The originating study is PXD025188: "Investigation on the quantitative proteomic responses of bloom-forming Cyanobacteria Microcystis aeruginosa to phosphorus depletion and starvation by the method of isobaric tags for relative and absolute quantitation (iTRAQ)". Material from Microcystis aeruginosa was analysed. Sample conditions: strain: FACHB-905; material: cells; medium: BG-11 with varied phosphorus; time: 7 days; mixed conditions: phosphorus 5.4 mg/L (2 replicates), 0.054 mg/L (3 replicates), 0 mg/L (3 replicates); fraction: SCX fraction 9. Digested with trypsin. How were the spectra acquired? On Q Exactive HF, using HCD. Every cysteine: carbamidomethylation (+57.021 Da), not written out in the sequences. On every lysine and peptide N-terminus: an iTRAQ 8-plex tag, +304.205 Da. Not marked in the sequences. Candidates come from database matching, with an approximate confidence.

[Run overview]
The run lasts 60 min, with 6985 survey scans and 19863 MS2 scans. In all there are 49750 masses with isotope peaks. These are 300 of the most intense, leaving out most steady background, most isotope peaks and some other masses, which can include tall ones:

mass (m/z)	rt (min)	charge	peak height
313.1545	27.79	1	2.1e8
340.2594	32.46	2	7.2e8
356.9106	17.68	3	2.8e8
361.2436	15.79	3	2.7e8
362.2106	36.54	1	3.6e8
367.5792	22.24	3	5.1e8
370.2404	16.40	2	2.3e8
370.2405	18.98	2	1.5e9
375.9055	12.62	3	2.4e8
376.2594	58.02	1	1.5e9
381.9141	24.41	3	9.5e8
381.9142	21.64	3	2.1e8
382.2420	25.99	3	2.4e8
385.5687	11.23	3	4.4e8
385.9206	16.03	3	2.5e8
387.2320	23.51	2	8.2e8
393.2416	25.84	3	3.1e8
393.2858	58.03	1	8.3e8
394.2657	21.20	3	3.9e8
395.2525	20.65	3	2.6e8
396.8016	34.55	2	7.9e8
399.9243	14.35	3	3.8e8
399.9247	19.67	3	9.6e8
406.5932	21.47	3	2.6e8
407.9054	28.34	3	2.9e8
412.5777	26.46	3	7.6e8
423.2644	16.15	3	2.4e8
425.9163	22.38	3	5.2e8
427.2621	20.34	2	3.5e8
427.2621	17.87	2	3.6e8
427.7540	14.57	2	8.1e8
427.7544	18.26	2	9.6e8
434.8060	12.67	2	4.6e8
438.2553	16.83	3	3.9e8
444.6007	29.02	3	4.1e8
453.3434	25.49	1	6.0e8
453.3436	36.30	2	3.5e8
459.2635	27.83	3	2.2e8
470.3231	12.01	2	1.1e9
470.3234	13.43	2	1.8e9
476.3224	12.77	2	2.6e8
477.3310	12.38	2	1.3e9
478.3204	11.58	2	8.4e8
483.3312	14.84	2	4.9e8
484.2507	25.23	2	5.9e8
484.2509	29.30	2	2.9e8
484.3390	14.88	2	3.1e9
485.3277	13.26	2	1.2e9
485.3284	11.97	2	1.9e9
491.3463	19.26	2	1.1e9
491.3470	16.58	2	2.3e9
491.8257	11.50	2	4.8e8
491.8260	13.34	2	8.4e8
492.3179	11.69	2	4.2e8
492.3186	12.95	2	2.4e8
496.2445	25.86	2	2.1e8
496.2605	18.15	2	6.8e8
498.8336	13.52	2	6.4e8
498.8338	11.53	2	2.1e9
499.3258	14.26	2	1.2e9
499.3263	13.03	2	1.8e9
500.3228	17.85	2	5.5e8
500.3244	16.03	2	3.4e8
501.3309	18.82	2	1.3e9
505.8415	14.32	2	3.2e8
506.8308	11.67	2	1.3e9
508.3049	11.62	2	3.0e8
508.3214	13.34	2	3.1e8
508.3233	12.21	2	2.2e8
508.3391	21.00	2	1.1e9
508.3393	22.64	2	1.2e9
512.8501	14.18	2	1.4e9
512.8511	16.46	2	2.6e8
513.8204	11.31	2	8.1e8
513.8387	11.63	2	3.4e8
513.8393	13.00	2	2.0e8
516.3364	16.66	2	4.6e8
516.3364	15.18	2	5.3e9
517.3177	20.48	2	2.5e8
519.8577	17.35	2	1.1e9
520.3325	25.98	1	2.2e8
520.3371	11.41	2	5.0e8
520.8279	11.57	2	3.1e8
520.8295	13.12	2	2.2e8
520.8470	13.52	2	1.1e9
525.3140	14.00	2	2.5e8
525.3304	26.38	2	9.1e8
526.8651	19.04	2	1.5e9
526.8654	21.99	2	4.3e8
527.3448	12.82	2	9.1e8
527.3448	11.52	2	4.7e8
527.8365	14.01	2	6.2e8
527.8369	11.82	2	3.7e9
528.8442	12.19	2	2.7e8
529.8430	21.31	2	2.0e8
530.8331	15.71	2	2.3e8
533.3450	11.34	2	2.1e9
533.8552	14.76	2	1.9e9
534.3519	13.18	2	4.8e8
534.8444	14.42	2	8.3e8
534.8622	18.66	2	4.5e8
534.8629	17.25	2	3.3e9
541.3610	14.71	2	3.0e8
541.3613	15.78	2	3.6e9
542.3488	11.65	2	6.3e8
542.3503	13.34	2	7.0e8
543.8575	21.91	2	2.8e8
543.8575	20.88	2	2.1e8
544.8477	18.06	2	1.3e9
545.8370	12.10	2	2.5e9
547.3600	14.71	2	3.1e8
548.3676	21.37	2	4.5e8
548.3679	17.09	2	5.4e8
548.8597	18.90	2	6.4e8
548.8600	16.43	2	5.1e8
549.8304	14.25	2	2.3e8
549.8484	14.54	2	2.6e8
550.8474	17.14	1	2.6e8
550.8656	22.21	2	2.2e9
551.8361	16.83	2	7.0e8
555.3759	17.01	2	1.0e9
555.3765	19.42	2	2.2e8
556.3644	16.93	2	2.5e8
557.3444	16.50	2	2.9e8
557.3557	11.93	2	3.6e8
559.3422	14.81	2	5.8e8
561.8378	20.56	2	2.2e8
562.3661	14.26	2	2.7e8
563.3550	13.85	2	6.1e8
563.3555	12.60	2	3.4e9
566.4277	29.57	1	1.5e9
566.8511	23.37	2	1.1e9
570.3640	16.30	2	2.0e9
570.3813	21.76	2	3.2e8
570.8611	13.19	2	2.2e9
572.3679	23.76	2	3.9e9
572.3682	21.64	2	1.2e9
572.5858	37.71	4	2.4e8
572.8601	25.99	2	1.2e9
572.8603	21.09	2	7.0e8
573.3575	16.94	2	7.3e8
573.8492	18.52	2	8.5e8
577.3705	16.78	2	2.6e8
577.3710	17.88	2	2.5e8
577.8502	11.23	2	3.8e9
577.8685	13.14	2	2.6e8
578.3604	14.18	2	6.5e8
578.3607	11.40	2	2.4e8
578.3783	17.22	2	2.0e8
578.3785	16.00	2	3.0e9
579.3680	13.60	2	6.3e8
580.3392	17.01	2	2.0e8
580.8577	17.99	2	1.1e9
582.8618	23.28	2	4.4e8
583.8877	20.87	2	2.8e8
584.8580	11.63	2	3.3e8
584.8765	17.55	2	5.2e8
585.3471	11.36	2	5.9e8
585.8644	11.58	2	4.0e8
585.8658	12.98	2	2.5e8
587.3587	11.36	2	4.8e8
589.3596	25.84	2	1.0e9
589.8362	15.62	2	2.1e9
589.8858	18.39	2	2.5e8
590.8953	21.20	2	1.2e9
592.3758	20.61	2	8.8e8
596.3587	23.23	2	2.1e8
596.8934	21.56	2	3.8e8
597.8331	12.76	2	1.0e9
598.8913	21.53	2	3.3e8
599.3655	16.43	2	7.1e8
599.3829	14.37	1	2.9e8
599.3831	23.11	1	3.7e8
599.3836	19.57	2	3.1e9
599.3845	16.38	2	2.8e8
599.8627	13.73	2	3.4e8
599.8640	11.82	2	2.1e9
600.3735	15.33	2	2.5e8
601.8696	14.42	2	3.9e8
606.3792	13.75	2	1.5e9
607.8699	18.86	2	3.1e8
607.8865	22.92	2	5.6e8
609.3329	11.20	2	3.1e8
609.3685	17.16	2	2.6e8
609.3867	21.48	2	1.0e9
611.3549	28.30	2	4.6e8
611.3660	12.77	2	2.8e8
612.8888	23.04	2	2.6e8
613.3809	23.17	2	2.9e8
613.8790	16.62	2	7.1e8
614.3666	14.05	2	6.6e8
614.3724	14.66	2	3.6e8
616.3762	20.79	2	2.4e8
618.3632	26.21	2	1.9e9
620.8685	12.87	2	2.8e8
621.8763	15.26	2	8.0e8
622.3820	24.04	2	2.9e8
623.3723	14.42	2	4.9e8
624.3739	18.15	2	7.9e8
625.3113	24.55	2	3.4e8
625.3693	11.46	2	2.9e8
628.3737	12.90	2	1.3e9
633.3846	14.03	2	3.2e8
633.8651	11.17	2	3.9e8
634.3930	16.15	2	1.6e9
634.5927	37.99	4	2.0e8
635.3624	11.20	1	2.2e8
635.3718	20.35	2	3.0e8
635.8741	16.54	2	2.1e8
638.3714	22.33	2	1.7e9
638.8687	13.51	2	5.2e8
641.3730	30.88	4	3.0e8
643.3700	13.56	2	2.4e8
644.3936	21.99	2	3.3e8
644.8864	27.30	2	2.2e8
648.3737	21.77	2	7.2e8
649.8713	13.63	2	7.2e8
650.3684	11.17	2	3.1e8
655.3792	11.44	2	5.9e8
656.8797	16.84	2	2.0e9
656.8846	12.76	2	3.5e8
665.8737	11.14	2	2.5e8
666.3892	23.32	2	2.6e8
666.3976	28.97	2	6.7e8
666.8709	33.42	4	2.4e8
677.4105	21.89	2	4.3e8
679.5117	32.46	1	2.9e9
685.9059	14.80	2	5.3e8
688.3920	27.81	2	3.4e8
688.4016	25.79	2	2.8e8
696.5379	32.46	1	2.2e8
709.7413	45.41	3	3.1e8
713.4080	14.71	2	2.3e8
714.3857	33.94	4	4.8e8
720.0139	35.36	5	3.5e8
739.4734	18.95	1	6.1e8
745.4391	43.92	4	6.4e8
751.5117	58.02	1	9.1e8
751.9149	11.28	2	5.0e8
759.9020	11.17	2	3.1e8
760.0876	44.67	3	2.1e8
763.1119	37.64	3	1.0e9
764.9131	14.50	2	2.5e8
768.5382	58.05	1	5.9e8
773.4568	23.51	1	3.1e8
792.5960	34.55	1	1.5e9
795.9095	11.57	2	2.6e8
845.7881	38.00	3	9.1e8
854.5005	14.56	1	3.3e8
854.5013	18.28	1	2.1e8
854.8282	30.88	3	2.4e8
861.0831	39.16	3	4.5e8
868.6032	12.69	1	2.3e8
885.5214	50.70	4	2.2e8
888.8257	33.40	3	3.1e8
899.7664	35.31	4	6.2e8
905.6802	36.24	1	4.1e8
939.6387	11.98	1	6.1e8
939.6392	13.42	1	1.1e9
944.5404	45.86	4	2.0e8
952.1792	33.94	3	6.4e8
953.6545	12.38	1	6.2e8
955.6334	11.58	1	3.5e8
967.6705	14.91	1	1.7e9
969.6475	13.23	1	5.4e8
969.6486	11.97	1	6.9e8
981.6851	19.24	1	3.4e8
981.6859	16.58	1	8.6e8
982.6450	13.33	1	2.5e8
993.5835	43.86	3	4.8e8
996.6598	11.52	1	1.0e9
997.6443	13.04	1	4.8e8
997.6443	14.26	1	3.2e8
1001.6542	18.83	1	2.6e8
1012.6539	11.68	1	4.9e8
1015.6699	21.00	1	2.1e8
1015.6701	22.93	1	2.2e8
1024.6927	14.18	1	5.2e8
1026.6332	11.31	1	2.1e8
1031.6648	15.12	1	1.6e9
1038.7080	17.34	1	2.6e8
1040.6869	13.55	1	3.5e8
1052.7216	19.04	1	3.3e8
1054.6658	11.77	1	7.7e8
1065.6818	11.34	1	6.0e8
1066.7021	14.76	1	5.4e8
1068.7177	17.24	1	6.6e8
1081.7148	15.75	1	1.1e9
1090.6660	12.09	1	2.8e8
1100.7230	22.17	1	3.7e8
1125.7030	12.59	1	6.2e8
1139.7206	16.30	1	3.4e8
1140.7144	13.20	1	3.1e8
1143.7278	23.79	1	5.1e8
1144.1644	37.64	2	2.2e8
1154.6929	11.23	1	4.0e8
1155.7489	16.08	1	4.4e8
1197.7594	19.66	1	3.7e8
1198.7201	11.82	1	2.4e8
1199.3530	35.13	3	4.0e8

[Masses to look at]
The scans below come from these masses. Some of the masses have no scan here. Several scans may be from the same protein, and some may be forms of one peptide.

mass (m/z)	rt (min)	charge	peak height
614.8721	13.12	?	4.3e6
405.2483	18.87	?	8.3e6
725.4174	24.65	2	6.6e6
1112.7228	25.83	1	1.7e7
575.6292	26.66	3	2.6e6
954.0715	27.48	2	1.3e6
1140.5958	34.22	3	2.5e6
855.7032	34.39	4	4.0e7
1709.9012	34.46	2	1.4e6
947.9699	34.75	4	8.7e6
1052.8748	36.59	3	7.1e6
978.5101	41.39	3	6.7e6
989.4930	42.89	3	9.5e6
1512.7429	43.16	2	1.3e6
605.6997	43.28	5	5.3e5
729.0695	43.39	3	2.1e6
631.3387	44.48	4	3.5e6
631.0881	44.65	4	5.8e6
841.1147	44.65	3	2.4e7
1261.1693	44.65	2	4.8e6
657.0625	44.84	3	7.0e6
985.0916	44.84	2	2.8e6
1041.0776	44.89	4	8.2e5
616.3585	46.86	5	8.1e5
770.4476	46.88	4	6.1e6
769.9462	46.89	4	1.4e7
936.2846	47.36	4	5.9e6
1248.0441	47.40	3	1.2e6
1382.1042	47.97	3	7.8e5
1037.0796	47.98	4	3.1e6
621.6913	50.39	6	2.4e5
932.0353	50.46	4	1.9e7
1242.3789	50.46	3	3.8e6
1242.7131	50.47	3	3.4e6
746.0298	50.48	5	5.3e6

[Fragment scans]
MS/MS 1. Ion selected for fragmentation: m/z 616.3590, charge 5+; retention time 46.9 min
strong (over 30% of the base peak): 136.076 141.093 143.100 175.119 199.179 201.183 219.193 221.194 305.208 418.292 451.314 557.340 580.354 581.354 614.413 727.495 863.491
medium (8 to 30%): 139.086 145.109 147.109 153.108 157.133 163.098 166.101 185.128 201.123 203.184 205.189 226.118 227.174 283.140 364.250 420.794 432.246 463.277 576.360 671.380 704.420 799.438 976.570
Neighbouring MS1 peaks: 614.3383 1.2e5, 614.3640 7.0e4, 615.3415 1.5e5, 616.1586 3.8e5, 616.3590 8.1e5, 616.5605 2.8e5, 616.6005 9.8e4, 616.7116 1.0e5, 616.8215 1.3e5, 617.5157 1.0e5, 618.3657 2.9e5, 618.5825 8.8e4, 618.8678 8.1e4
Fragment assignments: 136.08: imm. Y, 175.12: y1, 283.14: internal PQG, 418.29: b1, 557.34: y5, 581.35: b2, 671.38: y6, 799.44: y7, 863.49: b5, 976.57: b6
Sequences that fit:
- IYPQGILIAIDDLDKQNPSVVR as its M+2 isotope [90%]
Protein: Orc1-like AAA ATPase domain-containing protein (MAE_46110, B0JUI5)

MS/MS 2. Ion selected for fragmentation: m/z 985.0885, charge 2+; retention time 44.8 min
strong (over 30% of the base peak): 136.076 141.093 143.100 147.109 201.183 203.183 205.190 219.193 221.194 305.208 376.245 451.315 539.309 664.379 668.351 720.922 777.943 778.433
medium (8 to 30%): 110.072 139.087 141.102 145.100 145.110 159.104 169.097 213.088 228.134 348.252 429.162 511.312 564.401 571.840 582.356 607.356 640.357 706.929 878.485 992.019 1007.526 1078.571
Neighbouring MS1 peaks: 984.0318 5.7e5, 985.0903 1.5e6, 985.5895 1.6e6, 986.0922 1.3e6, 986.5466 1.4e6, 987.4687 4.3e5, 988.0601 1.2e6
Fragment assignments: 136.08: imm. Y, 305.21: intact tag, 348.25: a1, 376.25: b1, 451.32: y1, 511.31: a2, 539.31: b2, 564.40: y2, 640.36: a3, 668.35: b3, 706.93: y10-H2O++, 878.49: b5, 1007.53: b6, 1078.57: b7
Sequences that fit:
- AYEPLEALTLLK [99%]
Protein: Large ribosomal subunit protein uL1 (rplA, B0JNQ5)

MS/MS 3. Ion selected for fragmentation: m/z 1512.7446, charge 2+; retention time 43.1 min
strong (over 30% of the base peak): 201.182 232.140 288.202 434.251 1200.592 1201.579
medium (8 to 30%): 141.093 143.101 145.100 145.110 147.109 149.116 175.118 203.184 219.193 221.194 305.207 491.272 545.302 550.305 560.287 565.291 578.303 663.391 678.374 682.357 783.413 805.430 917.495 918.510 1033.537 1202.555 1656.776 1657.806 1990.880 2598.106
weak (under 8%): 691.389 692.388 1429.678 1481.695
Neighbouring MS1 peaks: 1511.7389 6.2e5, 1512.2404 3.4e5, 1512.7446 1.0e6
Fragment assignments: 175.12: y1, 288.20: y2, 434.25: b1, 491.27: b2, 545.30: y5, 550.31: a3, 560.29: b3-H2O, 578.30: b3, 663.39: a4, 682.36: y6, 691.39: b4, 692.39: b4 isotope, 783.41: y7, 805.43: b5, 918.51: b6, 1033.54: b7, 1200.59: y11, 1481.70: b11, 1656.78: y15
Sequences that fit:
- EGSLNLDFADDIIDSACVTHAGEIR as its M+2 isotope [99%]
Protein: proton-translocating NAD(P)(+) transhydrogenase (MAE_61960, B0JKG4)

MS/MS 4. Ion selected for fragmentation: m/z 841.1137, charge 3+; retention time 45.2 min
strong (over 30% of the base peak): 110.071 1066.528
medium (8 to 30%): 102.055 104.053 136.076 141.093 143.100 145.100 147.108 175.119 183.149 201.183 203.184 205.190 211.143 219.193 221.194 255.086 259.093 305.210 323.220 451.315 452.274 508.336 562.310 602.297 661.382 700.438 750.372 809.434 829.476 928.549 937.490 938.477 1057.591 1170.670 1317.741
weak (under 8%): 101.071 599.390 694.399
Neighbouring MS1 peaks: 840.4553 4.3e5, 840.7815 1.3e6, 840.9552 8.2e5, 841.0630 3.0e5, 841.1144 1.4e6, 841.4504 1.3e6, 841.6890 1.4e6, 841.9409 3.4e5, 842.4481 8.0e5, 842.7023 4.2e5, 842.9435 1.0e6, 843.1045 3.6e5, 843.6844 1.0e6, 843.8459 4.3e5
Fragment assignments: 101.07: imm. Q, 102.06: imm. E, 110.07: imm. H, 175.12: y1, 183.15: internal PI-CO, 211.14: internal PI, 305.21: intact tag, 452.27: b1, 599.39: y5, 602.30: b7++, 694.40: b3, 700.44: y6, 809.43: b4, 829.48: y7, 928.55: y8, 938.48: b5, 1057.59: y9, 1066.53: b6, 1170.67: y10, 1317.74: y11
Sequences that fit:
- FLEDEQHFIEVETPILTR as its M+1 isotope [99%]
Protein: Aspartate--tRNA(Asp/Asn) ligase (aspS, B0JNW9)

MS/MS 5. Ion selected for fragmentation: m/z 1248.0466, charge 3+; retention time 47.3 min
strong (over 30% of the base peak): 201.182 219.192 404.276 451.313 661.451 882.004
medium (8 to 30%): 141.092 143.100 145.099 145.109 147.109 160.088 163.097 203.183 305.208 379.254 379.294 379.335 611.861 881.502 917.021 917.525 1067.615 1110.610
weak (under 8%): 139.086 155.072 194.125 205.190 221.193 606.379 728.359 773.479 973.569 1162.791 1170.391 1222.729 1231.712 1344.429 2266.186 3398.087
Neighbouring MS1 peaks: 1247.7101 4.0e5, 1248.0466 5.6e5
Fragment assignments: 305.21: intact tag, 404.28: b1, 451.31: y1, 611.86: b6++, 661.45: y3, 773.48: b9++, 881.50: b11++, 882.00: b11++ isotope, 917.02: b12++, 917.53: b12++ isotope, 973.57: b13++, 1222.73: b6, 1231.71: y9-CH4SO
Sequences that fit:
- VGEEAKPLLTDAIADSILSETM(+15.99)AVPLK as its M+2 isotope [90%]
Protein: TPM domain-containing protein (MAE_21700, B0JFY7)

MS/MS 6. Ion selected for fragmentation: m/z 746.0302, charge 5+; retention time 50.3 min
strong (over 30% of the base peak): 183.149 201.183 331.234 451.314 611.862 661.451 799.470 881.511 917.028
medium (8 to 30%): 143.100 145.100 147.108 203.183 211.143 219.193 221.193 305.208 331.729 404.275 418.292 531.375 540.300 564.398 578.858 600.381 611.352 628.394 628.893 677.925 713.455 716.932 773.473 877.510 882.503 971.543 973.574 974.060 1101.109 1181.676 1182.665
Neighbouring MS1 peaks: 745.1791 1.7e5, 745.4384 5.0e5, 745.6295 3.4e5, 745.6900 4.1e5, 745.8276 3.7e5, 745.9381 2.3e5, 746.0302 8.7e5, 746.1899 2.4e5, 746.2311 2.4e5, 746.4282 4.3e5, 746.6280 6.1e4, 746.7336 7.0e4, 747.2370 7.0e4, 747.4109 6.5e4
Fragment assignments: 183.15: internal PL-CO, 211.14: internal PL, 331.23: y3++, 404.28: b1, 451.31: y1, 540.30: internal PLLTD, 564.40: y2, 611.86: b6++, 661.45: y3, 716.93: b8++, 773.47: b9++, 881.51: b11++, 917.03: b12++, 973.57: b13++, 1101.11: b16-H2O++
Sequences that fit:
- VGEEAKPLLTDAIADSILSETMAVPLK as its M+2 isotope [90%]
Protein: TPM domain-containing protein (MAE_21700, B0JFY7)

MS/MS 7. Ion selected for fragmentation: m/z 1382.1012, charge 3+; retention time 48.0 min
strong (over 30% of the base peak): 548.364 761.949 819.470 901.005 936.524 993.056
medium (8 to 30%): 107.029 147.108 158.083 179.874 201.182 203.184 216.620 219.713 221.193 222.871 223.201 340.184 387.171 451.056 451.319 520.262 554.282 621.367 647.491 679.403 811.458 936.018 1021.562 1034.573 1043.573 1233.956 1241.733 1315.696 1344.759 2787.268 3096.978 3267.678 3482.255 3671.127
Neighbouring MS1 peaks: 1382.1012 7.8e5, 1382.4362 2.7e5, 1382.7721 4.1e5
Fragment assignments: 340.18: internal PEL, 451.32: y1, 548.36: y2, 621.37: b5++, 679.40: y3, 761.95: b8++, 819.47: b9++, 901.01: b10++, 936.52: b11++, 993.06: b12++, 1034.57: b13-H2O++, 1043.57: b13++, 1241.73: b5, 1344.76: y9
Sequences that fit:
- NNIKYPLADYALTPSMAIVDPELVLNMPK as its M+1 isotope [90%]
Protein: Aldehyde-alcohol dehydrogenase (MAE_49340, B0JW13)

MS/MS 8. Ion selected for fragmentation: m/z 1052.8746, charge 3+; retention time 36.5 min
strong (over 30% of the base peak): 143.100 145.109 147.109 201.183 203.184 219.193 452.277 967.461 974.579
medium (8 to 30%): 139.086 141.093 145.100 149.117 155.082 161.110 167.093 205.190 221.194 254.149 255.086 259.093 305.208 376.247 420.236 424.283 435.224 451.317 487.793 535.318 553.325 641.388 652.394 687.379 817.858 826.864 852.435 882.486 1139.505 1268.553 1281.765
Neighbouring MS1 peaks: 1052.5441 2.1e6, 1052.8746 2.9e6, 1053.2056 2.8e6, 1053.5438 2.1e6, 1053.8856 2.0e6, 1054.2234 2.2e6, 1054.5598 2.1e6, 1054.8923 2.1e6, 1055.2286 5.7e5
Fragment assignments: 254.15: internal PGV, 424.28: a1, 435.22: y4, 452.28: b1, 535.32: b2-H2O, 553.33: b2, 652.39: b3, 852.44: y7, 882.49: b5, 967.46: y8, 1139.51: y10, 1268.55: y11
Sequences that fit:
- FTVTEPSKEFIEGDDRFNPGVY as its M+1 isotope [65%]
Protein: Photosystem II extrinsic protein U (psbU, B0JNP1), if the peptide is right

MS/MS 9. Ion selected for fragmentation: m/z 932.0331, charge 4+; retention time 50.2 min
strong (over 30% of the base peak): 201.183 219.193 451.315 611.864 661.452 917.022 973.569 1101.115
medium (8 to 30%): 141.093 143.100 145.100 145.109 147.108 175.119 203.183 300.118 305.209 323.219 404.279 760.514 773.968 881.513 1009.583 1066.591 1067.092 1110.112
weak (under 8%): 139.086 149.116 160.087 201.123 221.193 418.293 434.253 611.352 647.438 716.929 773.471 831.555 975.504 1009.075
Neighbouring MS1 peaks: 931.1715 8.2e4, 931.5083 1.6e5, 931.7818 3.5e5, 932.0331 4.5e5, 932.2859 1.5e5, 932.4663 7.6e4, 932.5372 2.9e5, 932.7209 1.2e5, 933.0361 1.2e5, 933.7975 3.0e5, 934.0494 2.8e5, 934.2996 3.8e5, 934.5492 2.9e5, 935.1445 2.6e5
Fragment assignments: 201.12: internal SI, 305.21: intact tag, 404.28: b1, 451.32: y1, 611.86: b6++, 661.45: y3, 716.93: b8++, 760.51: y4, 773.47: b9++, 773.97: b9++ isotope, 831.56: y5, 881.51: b11++, 917.02: b12++, 973.57: b13++, 1009.08: b14++, 1009.58: b14++ isotope, 1066.59: b15++, 1067.09: b15++ isotope, 1101.12: b16-H2O++, 1110.11: b16++
Sequences that fit:
- VGEEAKPLLTDAIADSILSETMAVPLK as its M+1 isotope [99%]
Protein: TPM domain-containing protein (MAE_21700, B0JFY7)

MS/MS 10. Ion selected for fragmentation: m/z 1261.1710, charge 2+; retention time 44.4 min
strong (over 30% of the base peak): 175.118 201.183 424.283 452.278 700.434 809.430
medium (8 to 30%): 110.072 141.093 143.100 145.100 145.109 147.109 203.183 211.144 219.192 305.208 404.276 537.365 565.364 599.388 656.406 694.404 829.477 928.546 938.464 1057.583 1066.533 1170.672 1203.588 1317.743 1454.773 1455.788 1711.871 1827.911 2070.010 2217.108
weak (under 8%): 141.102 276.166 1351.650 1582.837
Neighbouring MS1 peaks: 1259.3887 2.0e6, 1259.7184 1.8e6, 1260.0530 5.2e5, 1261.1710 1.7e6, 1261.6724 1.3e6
Fragment assignments: 110.07: imm. H, 175.12: y1, 211.14: internal PI, 276.17: y2, 424.28: a1, 452.28: b1, 537.37: a2, 565.36: b2, 599.39: y5, 694.40: b3, 700.43: y6, 809.43: b4, 829.48: y7, 928.55: y8, 938.46: b5, 1057.58: y9, 1066.53: b6, 1170.67: y10, 1203.59: b7, 1317.74: y11, 1454.77: y12, 1455.79: y12 isotope, 1582.84: y13, 1711.87: y14
Sequences that fit:
- FLEDEQHFIEVETPILTR as its M+1 isotope [99%]
Protein: Aspartate--tRNA(Asp/Asn) ligase (aspS, B0JNW9)

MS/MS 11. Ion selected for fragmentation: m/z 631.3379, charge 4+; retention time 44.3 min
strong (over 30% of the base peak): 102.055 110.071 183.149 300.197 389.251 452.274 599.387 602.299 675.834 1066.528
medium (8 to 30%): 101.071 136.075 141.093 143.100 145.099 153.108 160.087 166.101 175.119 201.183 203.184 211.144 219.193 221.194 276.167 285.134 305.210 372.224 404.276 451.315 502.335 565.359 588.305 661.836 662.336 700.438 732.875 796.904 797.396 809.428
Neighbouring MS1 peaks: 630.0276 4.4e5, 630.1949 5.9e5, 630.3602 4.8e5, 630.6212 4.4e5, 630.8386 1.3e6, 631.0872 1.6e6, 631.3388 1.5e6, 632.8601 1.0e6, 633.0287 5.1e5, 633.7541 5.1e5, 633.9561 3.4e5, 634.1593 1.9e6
Fragment assignments: 101.07: imm. Q, 102.06: imm. E, 110.07: imm. H, 175.12: y1, 183.15: internal PI-CO, 211.14: internal PI, 276.17: y2, 285.13: internal HF, 300.20: y5++, 305.21: intact tag, 372.22: y3-NH3, 389.25: y3, 452.27: b1, 502.34: y4, 565.36: b2, 599.39: y5, 602.30: b7++, 675.83: b8++, 700.44: y6, 796.90: b10++, 809.43: b4, 1066.53: b6
Sequences that fit:
- FLEDEQHFIEVETPILTR as its M+2 isotope [99%]
Protein: Aspartate--tRNA(Asp/Asn) ligase (aspS, B0JNW9)

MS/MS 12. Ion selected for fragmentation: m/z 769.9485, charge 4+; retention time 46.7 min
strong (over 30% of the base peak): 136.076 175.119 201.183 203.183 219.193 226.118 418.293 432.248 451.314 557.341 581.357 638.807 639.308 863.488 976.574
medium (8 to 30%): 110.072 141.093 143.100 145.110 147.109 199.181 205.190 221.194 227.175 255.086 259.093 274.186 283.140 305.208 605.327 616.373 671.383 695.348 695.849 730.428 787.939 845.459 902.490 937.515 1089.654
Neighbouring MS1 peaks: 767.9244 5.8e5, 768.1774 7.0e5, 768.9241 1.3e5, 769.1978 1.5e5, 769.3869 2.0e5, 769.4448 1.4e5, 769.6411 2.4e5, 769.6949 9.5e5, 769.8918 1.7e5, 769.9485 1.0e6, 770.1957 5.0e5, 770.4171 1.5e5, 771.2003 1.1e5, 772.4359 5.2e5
Fragment assignments: 136.08: imm. Y, 175.12: y1, 199.18: internal IL-CO, 226.12: internal PQ, 227.18: internal IL, 274.19: y2, 283.14: internal PQG, 418.29: b1, 557.34: y5, 581.36: b2, 616.37: y8++, 671.38: y6, 730.43: y10++, 787.94: y11++, 845.46: y12++, 863.49: b5, 937.52: y14++, 976.57: b6, 1089.65: b7
Sequences that fit:
- IYPQGILIAIDDLDKQNPSVVR as its M+1 isotope [99%]
Protein: Orc1-like AAA ATPase domain-containing protein (MAE_46110, B0JUI5)

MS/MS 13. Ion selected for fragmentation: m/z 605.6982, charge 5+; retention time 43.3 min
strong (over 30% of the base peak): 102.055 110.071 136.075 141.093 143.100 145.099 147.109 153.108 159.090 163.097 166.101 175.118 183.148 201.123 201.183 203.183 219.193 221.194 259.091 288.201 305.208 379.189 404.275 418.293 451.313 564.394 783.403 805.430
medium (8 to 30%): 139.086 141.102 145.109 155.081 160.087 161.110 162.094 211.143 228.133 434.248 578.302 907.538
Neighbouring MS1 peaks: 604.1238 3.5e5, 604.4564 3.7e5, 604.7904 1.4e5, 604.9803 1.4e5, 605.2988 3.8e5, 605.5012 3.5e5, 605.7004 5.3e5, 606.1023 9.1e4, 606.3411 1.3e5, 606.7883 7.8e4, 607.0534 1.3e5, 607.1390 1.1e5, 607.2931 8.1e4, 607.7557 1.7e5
Fragment assignments: 102.06: imm. E, 110.07: imm. H, 175.12: y1, 288.20: y2, 305.21: intact tag, 434.25: b1, 578.30: b3, 783.40: y7, 805.43: b5
Sequences that fit:
- EGSLNLDFADDIIDSACVTHAGEIR as its M+2 isotope [65%]
Protein: proton-translocating NAD(P)(+) transhydrogenase (MAE_61960, B0JKG4), if the peptide is right

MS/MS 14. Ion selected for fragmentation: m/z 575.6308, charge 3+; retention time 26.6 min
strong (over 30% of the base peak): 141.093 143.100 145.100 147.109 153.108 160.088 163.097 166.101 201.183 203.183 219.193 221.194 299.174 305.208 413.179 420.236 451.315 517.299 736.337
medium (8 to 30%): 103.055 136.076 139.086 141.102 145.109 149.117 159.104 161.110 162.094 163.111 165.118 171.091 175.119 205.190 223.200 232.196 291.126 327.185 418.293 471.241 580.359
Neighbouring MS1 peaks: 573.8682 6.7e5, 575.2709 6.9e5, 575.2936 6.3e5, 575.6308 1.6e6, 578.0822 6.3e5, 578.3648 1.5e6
Fragment assignments: 420.24: b1, 451.32: y1, 580.36: y2, 736.34: b4
Sequences that fit:
- DSNDFNFEK as its M+1 isotope [95%]
Protein: Protein kinase domain-containing protein (MAE_48840, B0JVW3)

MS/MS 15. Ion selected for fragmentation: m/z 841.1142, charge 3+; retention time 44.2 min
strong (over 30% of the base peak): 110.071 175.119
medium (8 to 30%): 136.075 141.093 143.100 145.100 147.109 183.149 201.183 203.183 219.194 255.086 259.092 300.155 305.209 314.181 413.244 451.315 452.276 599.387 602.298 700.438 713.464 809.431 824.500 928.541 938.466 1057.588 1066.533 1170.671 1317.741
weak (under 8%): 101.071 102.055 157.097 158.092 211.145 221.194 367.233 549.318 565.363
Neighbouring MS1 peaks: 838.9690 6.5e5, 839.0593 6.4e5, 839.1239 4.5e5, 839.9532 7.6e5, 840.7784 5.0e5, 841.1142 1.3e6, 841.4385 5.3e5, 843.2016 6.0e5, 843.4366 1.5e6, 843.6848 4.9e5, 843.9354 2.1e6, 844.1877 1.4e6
Fragment assignments: 101.07: imm. Q, 102.06: imm. E, 110.07: imm. H, 158.09: y1-NH3, 175.12: y1, 183.15: internal PI-CO, 211.15: internal PI, 452.28: b1, 565.36: b2, 599.39: y5, 602.30: b7++, 700.44: y6, 809.43: b4, 928.54: y8, 938.47: b5, 1057.59: y9, 1066.53: b6, 1170.67: y10, 1317.74: y11
Sequences that fit:
- FLEDEQHFIEVETPILTR as its M+1 isotope [99%]
Protein: Aspartate--tRNA(Asp/Asn) ligase (aspS, B0JNW9)

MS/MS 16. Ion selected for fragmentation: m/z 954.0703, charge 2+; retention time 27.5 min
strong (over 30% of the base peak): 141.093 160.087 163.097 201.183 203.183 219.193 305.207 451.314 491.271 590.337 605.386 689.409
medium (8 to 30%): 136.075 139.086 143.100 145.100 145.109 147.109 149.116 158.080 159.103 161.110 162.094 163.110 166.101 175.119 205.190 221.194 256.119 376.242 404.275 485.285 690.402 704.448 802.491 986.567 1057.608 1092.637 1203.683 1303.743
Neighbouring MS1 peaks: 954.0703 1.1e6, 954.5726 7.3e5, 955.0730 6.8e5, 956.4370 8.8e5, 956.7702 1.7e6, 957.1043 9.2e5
Fragment assignments: 305.21: intact tag, 376.24: b1, 451.31: y1, 491.27: b2, 590.34: b3, 605.39: y3, 689.41: b4, 704.45: y4, 802.49: b5, 986.57: b7-H2O, 1057.61: b8-H2O, 1203.68: b9
Sequences that fit:
- ADVVITTAQVPGK [99%]
Protein: proton-translocating NAD(P)(+) transhydrogenase (MAE_61960, B0JKG4)

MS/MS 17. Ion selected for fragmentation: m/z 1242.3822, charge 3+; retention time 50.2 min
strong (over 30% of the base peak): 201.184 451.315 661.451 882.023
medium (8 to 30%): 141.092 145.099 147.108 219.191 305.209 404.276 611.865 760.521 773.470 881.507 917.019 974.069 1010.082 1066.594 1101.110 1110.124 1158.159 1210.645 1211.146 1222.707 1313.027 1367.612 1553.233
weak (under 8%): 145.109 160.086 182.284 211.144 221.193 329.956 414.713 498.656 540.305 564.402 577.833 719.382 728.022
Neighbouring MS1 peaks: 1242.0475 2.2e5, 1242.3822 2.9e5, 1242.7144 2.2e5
Fragment assignments: 211.14: internal PL, 305.21: intact tag, 404.28: b1, 451.32: y1, 564.40: y2, 611.87: b6++, 661.45: y3, 719.38: b4, 760.52: y4, 773.47: b9++, 881.51: b11++, 917.02: b12++, 1066.59: b15++, 1101.11: b16-H2O++, 1110.12: b16++, 1158.16: b17-NH3++, 1222.71: b6
Sequences that fit:
- VGEEAKPLLTDAIADSILSETMAVPLK as its M+1 isotope [90%]
Protein: TPM domain-containing protein (MAE_21700, B0JFY7)

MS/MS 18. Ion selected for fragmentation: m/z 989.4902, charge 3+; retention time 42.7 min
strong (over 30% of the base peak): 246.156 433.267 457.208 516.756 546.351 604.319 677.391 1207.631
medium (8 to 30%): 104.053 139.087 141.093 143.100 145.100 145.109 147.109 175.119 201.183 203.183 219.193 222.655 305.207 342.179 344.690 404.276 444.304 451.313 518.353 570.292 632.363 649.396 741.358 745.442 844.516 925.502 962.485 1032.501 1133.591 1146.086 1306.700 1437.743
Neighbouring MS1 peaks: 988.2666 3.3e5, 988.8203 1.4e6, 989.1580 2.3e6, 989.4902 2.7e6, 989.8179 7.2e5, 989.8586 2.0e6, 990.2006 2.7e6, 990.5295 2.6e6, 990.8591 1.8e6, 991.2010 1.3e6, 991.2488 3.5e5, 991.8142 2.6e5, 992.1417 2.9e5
Fragment assignments: 104.05: imm. M, 175.12: y1, 222.66: y3++, 444.30: y3
Sequences that fit:
- MDFGGIIEEEGTFCGYTIPTRLR [40%]
- QMIGAGMNVARLNFSHGSYEDHAR as its M+1 isotope [20%]
Different peptides fit this precursor.

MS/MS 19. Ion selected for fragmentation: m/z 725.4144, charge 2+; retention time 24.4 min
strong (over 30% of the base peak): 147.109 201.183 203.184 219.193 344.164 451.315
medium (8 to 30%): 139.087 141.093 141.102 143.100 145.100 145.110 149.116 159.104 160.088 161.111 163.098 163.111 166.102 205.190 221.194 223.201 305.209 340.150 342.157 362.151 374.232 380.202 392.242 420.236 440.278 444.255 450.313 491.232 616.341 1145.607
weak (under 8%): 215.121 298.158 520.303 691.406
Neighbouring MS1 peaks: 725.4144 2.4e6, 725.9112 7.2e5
Fragment assignments: 392.24: b1, 451.32: y1, 520.30: b2
Sequences that fit:
- SQFGFQK [30%]
Protein: Putative DNA methylase (MAE_09530, B0JRM5), if the peptide is right

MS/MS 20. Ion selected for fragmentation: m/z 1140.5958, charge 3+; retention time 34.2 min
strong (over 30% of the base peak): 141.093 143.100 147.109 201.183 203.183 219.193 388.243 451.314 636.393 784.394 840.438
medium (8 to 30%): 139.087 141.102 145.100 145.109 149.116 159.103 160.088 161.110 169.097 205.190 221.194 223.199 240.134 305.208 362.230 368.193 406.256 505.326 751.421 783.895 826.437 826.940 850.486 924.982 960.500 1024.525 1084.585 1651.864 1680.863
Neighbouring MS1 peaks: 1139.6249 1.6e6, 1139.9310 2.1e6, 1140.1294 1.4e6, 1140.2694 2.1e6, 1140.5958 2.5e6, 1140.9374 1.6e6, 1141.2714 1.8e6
Fragment assignments: 240.13: internal PAA, 305.21: intact tag, 406.26: b1, 451.31: y1, 505.33: b2, 636.39: y3, 751.42: y4, 783.90: b11++, 784.39: b11++ isotope, 840.44: b12++, 850.49: y5, 1024.53: b16++, 1084.59: y7
Sequences that fit:
- TVCEYRPGLEGIPAAQ(+0.98)SSISFVDGQK as its M+1 isotope [70%]
Protein: Citrate synthase (MAE_05230, B0JP34), if the peptide is right

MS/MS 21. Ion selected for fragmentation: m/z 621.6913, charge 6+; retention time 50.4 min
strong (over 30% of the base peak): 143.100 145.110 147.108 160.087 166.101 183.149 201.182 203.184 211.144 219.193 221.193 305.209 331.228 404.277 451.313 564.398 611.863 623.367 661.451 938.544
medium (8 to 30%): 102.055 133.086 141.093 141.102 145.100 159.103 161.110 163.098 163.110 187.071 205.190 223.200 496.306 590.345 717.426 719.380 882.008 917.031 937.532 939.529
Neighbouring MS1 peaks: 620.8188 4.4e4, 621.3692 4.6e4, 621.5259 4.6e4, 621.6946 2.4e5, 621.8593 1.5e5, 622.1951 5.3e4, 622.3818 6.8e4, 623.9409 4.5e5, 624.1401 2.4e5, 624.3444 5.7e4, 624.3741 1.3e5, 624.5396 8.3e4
Fragment assignments: 102.06: imm. E, 305.21: intact tag, 331.23: y3++, 404.28: b1, 451.31: y1, 564.40: y2, 590.35: b3, 611.86: b6++, 661.45: y3, 719.38: b4, 917.03: b12++, 937.53: y15-H2O++
Sequences that fit:
- VGEEAKPLLTDAIADSILSETMAVPLK as its M+1 isotope [90%]
Protein: TPM domain-containing protein (MAE_21700, B0JFY7)

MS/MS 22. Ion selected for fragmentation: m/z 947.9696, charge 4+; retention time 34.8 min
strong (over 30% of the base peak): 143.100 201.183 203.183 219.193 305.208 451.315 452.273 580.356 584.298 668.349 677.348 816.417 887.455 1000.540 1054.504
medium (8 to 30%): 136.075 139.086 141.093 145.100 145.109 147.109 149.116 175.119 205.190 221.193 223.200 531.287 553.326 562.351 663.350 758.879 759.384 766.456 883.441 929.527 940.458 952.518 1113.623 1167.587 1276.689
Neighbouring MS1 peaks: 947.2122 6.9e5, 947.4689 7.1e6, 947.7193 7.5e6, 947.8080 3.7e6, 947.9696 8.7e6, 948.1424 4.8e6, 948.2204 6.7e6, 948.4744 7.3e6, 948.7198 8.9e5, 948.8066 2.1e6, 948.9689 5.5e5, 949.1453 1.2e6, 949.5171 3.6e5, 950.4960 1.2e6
Fragment assignments: 136.08: imm. Y, 305.21: intact tag, 451.32: y1, 452.27: b1, 553.33: b2, 562.35: y2-H2O, 580.36: y2, 668.35: b3, 766.46: y4, 883.44: b5, 940.46: b6, 952.52: y6, 1054.50: b7, 1167.59: b8
Sequences that fit:
- FTDSQGNIVADN(+0.98)LSEDNYRDYIGESVEK as its M+1 isotope [50%]
- FTDSQGNIVADNLSEDN(+0.98)YRDYIGESVEK as its M+1 isotope [35%]
Protein: Bidirectional hydrogenase hydrogenase subunit (hoxH, B0JU55)

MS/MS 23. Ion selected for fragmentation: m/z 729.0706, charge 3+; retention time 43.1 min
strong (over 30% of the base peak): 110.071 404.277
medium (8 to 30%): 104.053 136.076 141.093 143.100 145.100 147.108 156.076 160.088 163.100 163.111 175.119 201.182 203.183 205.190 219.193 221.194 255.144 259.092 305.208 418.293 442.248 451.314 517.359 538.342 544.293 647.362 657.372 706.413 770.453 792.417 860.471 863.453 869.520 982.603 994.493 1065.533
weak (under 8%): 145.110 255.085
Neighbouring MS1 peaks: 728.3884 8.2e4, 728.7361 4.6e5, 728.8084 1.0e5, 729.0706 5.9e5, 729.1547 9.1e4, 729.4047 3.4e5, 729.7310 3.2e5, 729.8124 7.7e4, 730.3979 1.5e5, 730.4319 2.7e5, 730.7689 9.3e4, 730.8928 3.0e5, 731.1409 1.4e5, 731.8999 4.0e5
Fragment assignments: 104.05: imm. M, 110.07: imm. H, 175.12: y1, 255.14: y2-NH3, 404.28: b1, 517.36: b2, 657.37: y6, 770.45: y7, 792.42: b4, 863.45: b5, 869.52: y8, 982.60: y9, 994.49: b6, 1065.53: b7
Sequences that fit:
- VICDAMAHLVISGQLPR as its M+1 isotope [99%]
Protein: Agmatinase (MAE_18840, B0JWM6)

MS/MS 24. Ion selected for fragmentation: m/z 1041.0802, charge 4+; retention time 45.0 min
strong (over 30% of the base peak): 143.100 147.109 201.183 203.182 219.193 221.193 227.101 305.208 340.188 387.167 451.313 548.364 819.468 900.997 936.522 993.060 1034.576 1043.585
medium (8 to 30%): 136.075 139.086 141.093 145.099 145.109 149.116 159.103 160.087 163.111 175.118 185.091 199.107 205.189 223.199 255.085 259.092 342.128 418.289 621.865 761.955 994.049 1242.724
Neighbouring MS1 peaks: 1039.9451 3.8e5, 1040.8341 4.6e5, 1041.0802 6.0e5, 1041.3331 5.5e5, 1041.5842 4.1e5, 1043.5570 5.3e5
Fragment assignments: 136.08: imm. Y, 185.09: internal PS, 199.11: internal TP, 227.10: internal PE, 305.21: intact tag, 342.13: internal DPE, 387.17: internal PSMA, 451.31: y1, 548.36: y2, 761.96: b8++, 819.47: b9++, 901.00: b10++, 936.52: b11++, 993.06: b12++, 1034.58: b13-H2O++, 1043.59: b13++
Sequences that fit:
- NNIKYPLADYALTPSMAIVDPELVLNM(+15.99)PK as its M+2 isotope [55%]
- NNIKYPLADYALTPSM(+15.99)AIVDPELVLNMPK as its M+2 isotope [30%]
Localization is not certain.
Protein: Aldehyde-alcohol dehydrogenase (MAE_49340, B0JW13)

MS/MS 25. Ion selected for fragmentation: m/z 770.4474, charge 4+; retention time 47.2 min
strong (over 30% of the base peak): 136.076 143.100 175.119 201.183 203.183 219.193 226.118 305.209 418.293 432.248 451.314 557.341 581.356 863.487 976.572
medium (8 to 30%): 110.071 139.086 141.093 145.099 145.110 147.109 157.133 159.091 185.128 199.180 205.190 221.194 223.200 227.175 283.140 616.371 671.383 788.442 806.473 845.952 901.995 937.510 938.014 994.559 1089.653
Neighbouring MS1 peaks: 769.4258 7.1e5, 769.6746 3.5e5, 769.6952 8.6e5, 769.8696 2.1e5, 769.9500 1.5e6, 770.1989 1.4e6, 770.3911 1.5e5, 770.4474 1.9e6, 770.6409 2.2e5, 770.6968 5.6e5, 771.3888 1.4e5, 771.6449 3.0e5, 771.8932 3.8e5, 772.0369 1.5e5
Fragment assignments: 136.08: imm. Y, 157.13: internal IA-CO, 175.12: y1, 185.13: internal IA, 199.18: internal IL-CO, 226.12: internal PQ, 227.18: internal IL, 283.14: internal PQG, 305.21: intact tag, 418.29: b1, 557.34: y5, 581.36: b2, 616.37: y8++, 671.38: y6, 806.47: b4, 863.49: b5, 902.00: y13++, 937.51: y14++, 938.01: y14++ isotope, 976.57: b6, 1089.65: b7
Sequences that fit:
- IYPQGILIAIDDLDKQNPSVVR as its M+3 isotope [99%]
Protein: Orc1-like AAA ATPase domain-containing protein (MAE_46110, B0JUI5)

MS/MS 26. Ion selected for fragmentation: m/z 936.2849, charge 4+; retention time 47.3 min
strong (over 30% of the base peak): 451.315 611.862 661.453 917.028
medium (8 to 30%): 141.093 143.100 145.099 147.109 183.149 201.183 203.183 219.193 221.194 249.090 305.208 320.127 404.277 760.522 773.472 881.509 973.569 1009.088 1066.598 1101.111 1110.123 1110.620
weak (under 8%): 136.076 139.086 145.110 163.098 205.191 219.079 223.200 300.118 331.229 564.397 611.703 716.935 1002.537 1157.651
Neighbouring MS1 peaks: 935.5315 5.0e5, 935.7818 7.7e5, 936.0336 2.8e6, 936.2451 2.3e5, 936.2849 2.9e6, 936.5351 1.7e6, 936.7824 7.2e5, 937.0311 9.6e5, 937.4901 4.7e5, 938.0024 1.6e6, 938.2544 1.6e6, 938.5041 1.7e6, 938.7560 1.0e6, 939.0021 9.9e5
Fragment assignments: 219.08: internal M(+15.99)A, 249.09: internal TM(+15.99), 320.13: internal TM(+15.99)A, 331.23: y3++, 404.28: b1, 451.32: y1, 564.40: y2, 611.86: b6++, 661.45: y3, 716.94: b8++, 760.52: y4, 773.47: b9++, 881.51: b11++, 917.03: b12++, 973.57: b13++, 1009.09: b14++, 1066.60: b15++, 1101.11: b16-H2O++, 1110.12: b16++, 1110.62: b16++ isotope, 1157.65: b17-H2O++
Sequences that fit:
- VGEEAKPLLTDAIADSILSETM(+15.99)AVPLK as its M+2 isotope [99%]
Protein: TPM domain-containing protein (MAE_21700, B0JFY7)

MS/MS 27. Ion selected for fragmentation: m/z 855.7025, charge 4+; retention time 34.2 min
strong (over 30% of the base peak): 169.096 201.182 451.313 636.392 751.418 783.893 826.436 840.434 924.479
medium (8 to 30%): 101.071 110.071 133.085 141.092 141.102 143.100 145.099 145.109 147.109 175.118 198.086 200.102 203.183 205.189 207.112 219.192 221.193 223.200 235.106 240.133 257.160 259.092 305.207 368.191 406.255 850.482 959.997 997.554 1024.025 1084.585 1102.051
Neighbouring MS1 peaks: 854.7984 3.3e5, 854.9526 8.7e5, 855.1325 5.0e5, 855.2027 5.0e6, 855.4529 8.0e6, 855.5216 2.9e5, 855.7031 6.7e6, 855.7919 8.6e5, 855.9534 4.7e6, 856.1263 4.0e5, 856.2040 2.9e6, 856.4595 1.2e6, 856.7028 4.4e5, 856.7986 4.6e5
Fragment assignments: 101.07: imm. Q, 141.10: internal PA-CO, 169.10: internal PA, 207.11: internal SF-CO, 235.11: internal SF, 240.13: internal PAA, 305.21: intact tag, 406.26: b1, 451.31: y1, 636.39: y3, 751.42: y4, 783.89: b11++, 840.43: b12++, 850.48: y5, 924.48: b14++, 960.00: b15++, 997.55: y6, 1084.59: y7
Sequences that fit:
- TVCEYRPGLEGIPAAQ(+0.98)SSISFVDGQK as its M+1 isotope [70%]
Protein: Citrate synthase (MAE_05230, B0JP34), if the peptide is right

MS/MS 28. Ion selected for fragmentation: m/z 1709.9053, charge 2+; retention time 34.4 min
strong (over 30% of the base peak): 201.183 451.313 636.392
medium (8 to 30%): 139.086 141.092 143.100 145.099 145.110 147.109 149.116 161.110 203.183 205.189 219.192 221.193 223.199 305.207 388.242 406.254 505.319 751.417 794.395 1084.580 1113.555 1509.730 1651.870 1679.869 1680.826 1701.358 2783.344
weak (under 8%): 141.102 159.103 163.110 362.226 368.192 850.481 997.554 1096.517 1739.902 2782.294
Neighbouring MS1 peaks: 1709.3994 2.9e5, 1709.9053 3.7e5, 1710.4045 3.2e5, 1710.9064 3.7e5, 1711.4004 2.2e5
Fragment assignments: 305.21: intact tag, 406.25: b1, 451.31: y1, 505.32: b2, 636.39: y3, 751.42: y4, 794.40: b4, 850.48: y5, 997.55: y6, 1084.58: y7, 1096.52: b6-NH3, 1113.56: b6, 1509.73: b10, 1651.87: a12, 1679.87: b12, 1701.36: parent-NH3++, 1739.90: y14, 2783.34: b23
Sequences that fit:
- TVCEYRPGLEGIPAAQ(+0.98)SSISFVDGQK [70%]
- TVCEYRPGLEGIPAAQSSISFVDGQK as its M+1 isotope [10%]
Either deamidation, or the instrument picked a heavier isotope.
Protein: Citrate synthase (MAE_05230, B0JP34), if the peptide is right

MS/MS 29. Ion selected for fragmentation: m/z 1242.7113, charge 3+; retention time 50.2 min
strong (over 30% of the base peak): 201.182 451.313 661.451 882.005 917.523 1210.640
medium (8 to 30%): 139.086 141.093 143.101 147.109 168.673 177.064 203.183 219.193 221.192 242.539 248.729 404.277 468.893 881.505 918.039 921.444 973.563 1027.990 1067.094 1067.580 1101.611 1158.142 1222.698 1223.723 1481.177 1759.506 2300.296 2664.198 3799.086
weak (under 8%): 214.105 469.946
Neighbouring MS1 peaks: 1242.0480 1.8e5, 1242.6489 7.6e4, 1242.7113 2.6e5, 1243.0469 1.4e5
Fragment assignments: 404.28: b1, 451.31: y1, 661.45: y3, 881.51: b11++, 882.01: b11++ isotope, 973.56: b13++, 1158.14: b17-NH3++
Sequences that fit:
- VGEEAKPLLTDAIADSILSETMAVPLK as its M+2 isotope [60%]
Protein: TPM domain-containing protein (MAE_21700, B0JFY7), if the peptide is right

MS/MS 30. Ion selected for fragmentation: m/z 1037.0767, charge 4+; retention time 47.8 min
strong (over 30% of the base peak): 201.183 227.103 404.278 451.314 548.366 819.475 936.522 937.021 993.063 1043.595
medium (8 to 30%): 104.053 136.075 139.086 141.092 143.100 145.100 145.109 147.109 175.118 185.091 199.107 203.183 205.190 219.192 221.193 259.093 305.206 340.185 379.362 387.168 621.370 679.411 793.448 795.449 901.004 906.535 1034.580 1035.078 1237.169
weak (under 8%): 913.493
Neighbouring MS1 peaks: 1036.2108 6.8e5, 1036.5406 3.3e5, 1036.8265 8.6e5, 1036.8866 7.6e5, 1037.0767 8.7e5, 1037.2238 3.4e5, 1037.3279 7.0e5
Fragment assignments: 104.05: imm. M, 136.08: imm. Y, 185.09: internal PS, 199.11: internal TP, 227.10: internal PE, 340.19: internal PEL, 387.17: internal PSMA, 451.31: y1, 548.37: y2, 621.37: b5++, 679.41: y3, 793.45: y4, 819.48: b9++, 901.00: b10++, 906.54: y5, 936.52: b11++, 937.02: b11++ isotope, 993.06: b12++, 1034.58: b13-H2O++, 1035.08: b13-NH3++, 1043.60: b13++
Sequences that fit:
- NNIKYPLADYALTPSMAIVDPELVLNMPK as its M+2 isotope [90%]
Protein: Aldehyde-alcohol dehydrogenase (MAE_49340, B0JW13)

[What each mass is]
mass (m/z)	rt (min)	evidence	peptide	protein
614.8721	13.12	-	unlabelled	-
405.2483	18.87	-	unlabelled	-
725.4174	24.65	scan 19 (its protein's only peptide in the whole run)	SQFGFQK (only a guess)	Putative DNA methylase (B0JRM5), if the peptide is right (rests on one peptide)
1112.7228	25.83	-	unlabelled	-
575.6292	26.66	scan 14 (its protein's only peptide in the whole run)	DSNDFNFEK as its M+1 isotope	Protein kinase domain-containing protein (B0JVW3) (rests on one peptide)
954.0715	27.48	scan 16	ADVVITTAQVPGK	proton-translocating NAD(P)(+) transhydrogenase (B0JKG4)
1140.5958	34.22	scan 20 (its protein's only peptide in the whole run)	TVCEYRPGLEGIPAAQ(+0.98)SSISFVDGQK as its M+1 isotope (uncertain)	Citrate synthase (B0JP34), if the peptide is right (rests on one peptide)
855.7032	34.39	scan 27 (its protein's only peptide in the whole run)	TVCEYRPGLEGIPAAQ(+0.98)SSISFVDGQK as its M+1 isotope (uncertain)	Citrate synthase (B0JP34), if the peptide is right (rests on one peptide)
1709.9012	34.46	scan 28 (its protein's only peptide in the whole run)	TVCEYRPGLEGIPAAQ(+0.98)SSISFVDGQK (uncertain)	Citrate synthase (B0JP34), if the peptide is right (rests on one peptide)
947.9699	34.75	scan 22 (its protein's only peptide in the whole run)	FTDSQGNIVADN(+0.98)LSEDNYRDYIGESVEK as its M+1 isotope (uncertain)	hoxH (rests on one peptide)
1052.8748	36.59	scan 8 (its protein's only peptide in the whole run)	FTVTEPSKEFIEGDDRFNPGVY as its M+1 isotope (uncertain)	psbU, if the peptide is right (rests on one peptide)
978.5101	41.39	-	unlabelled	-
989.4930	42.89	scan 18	MDFGGIIEEEGTFCGYTIPTRLR (only a guess)	-
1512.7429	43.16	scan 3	EGSLNLDFADDIIDSACVTHAGEIR as its M+2 isotope	proton-translocating NAD(P)(+) transhydrogenase (B0JKG4)
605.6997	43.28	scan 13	EGSLNLDFADDIIDSACVTHAGEIR as its M+2 isotope (uncertain)	proton-translocating NAD(P)(+) transhydrogenase (B0JKG4), if the peptide is right
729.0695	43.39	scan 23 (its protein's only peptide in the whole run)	VICDAMAHLVISGQLPR as its M+1 isotope	Agmatinase (B0JWM6) (rests on one peptide)
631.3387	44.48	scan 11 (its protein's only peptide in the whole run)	FLEDEQHFIEVETPILTR as its M+2 isotope	aspS (rests on one peptide)
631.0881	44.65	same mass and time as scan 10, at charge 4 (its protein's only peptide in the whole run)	FLEDEQHFIEVETPILTR as its M+1 isotope	aspS (rests on one peptide)
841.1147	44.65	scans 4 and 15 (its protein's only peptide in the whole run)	FLEDEQHFIEVETPILTR as its M+1 isotope	aspS (rests on one peptide)
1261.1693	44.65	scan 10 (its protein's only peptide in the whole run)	FLEDEQHFIEVETPILTR as its M+1 isotope	aspS (rests on one peptide)
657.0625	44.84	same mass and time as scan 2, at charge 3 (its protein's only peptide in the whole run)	AYEPLEALTLLK	rplA (rests on one peptide)
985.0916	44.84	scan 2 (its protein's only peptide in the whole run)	AYEPLEALTLLK	rplA (rests on one peptide)
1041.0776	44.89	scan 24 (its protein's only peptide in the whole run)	NNIKYPLADYALTPSMAIVDPELVLNM(+15.99)PK as its M+2 isotope (site uncertain)	Aldehyde-alcohol dehydrogenase (B0JW13) (rests on one peptide)
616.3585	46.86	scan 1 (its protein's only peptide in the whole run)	IYPQGILIAIDDLDKQNPSVVR as its M+2 isotope	Orc1-like AAA ATPase domain-containing protein (B0JUI5) (rests on one peptide)
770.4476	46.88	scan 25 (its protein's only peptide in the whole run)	IYPQGILIAIDDLDKQNPSVVR as its M+3 isotope	Orc1-like AAA ATPase domain-containing protein (B0JUI5) (rests on one peptide)
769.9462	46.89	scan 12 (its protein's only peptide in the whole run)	IYPQGILIAIDDLDKQNPSVVR as its M+1 isotope	Orc1-like AAA ATPase domain-containing protein (B0JUI5) (rests on one peptide)
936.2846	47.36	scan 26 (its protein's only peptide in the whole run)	VGEEAKPLLTDAIADSILSETM(+15.99)AVPLK as its M+2 isotope	TPM domain-containing protein (B0JFY7) (rests on one peptide)
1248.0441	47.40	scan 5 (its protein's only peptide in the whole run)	VGEEAKPLLTDAIADSILSETM(+15.99)AVPLK as its M+2 isotope	TPM domain-containing protein (B0JFY7) (rests on one peptide)
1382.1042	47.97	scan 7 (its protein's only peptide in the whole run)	NNIKYPLADYALTPSMAIVDPELVLNMPK as its M+1 isotope	Aldehyde-alcohol dehydrogenase (B0JW13) (rests on one peptide)
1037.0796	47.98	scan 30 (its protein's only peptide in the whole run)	NNIKYPLADYALTPSMAIVDPELVLNMPK as its M+2 isotope	Aldehyde-alcohol dehydrogenase (B0JW13) (rests on one peptide)
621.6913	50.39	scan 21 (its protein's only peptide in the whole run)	VGEEAKPLLTDAIADSILSETMAVPLK as its M+1 isotope	TPM domain-containing protein (B0JFY7) (rests on one peptide)
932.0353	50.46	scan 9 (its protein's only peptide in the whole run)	VGEEAKPLLTDAIADSILSETMAVPLK as its M+1 isotope	TPM domain-containing protein (B0JFY7) (rests on one peptide)
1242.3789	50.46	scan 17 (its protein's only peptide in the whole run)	VGEEAKPLLTDAIADSILSETMAVPLK as its M+1 isotope	TPM domain-containing protein (B0JFY7) (rests on one peptide)
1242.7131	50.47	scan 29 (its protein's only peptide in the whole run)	VGEEAKPLLTDAIADSILSETMAVPLK as its M+2 isotope (uncertain)	TPM domain-containing protein (B0JFY7), if the peptide is right (rests on one peptide)
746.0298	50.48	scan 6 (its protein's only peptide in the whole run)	VGEEAKPLLTDAIADSILSETMAVPLK as its M+2 isotope	TPM domain-containing protein (B0JFY7) (rests on one peptide)

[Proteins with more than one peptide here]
- Scans 3 and 16: 2 peptides of proton-translocating NAD(P)(+) transhydrogenase (MAE_61960, B0JKG4). These scans cover residues 251-263 and 343-367 of its 382 residues. Scan 13 may belong here too.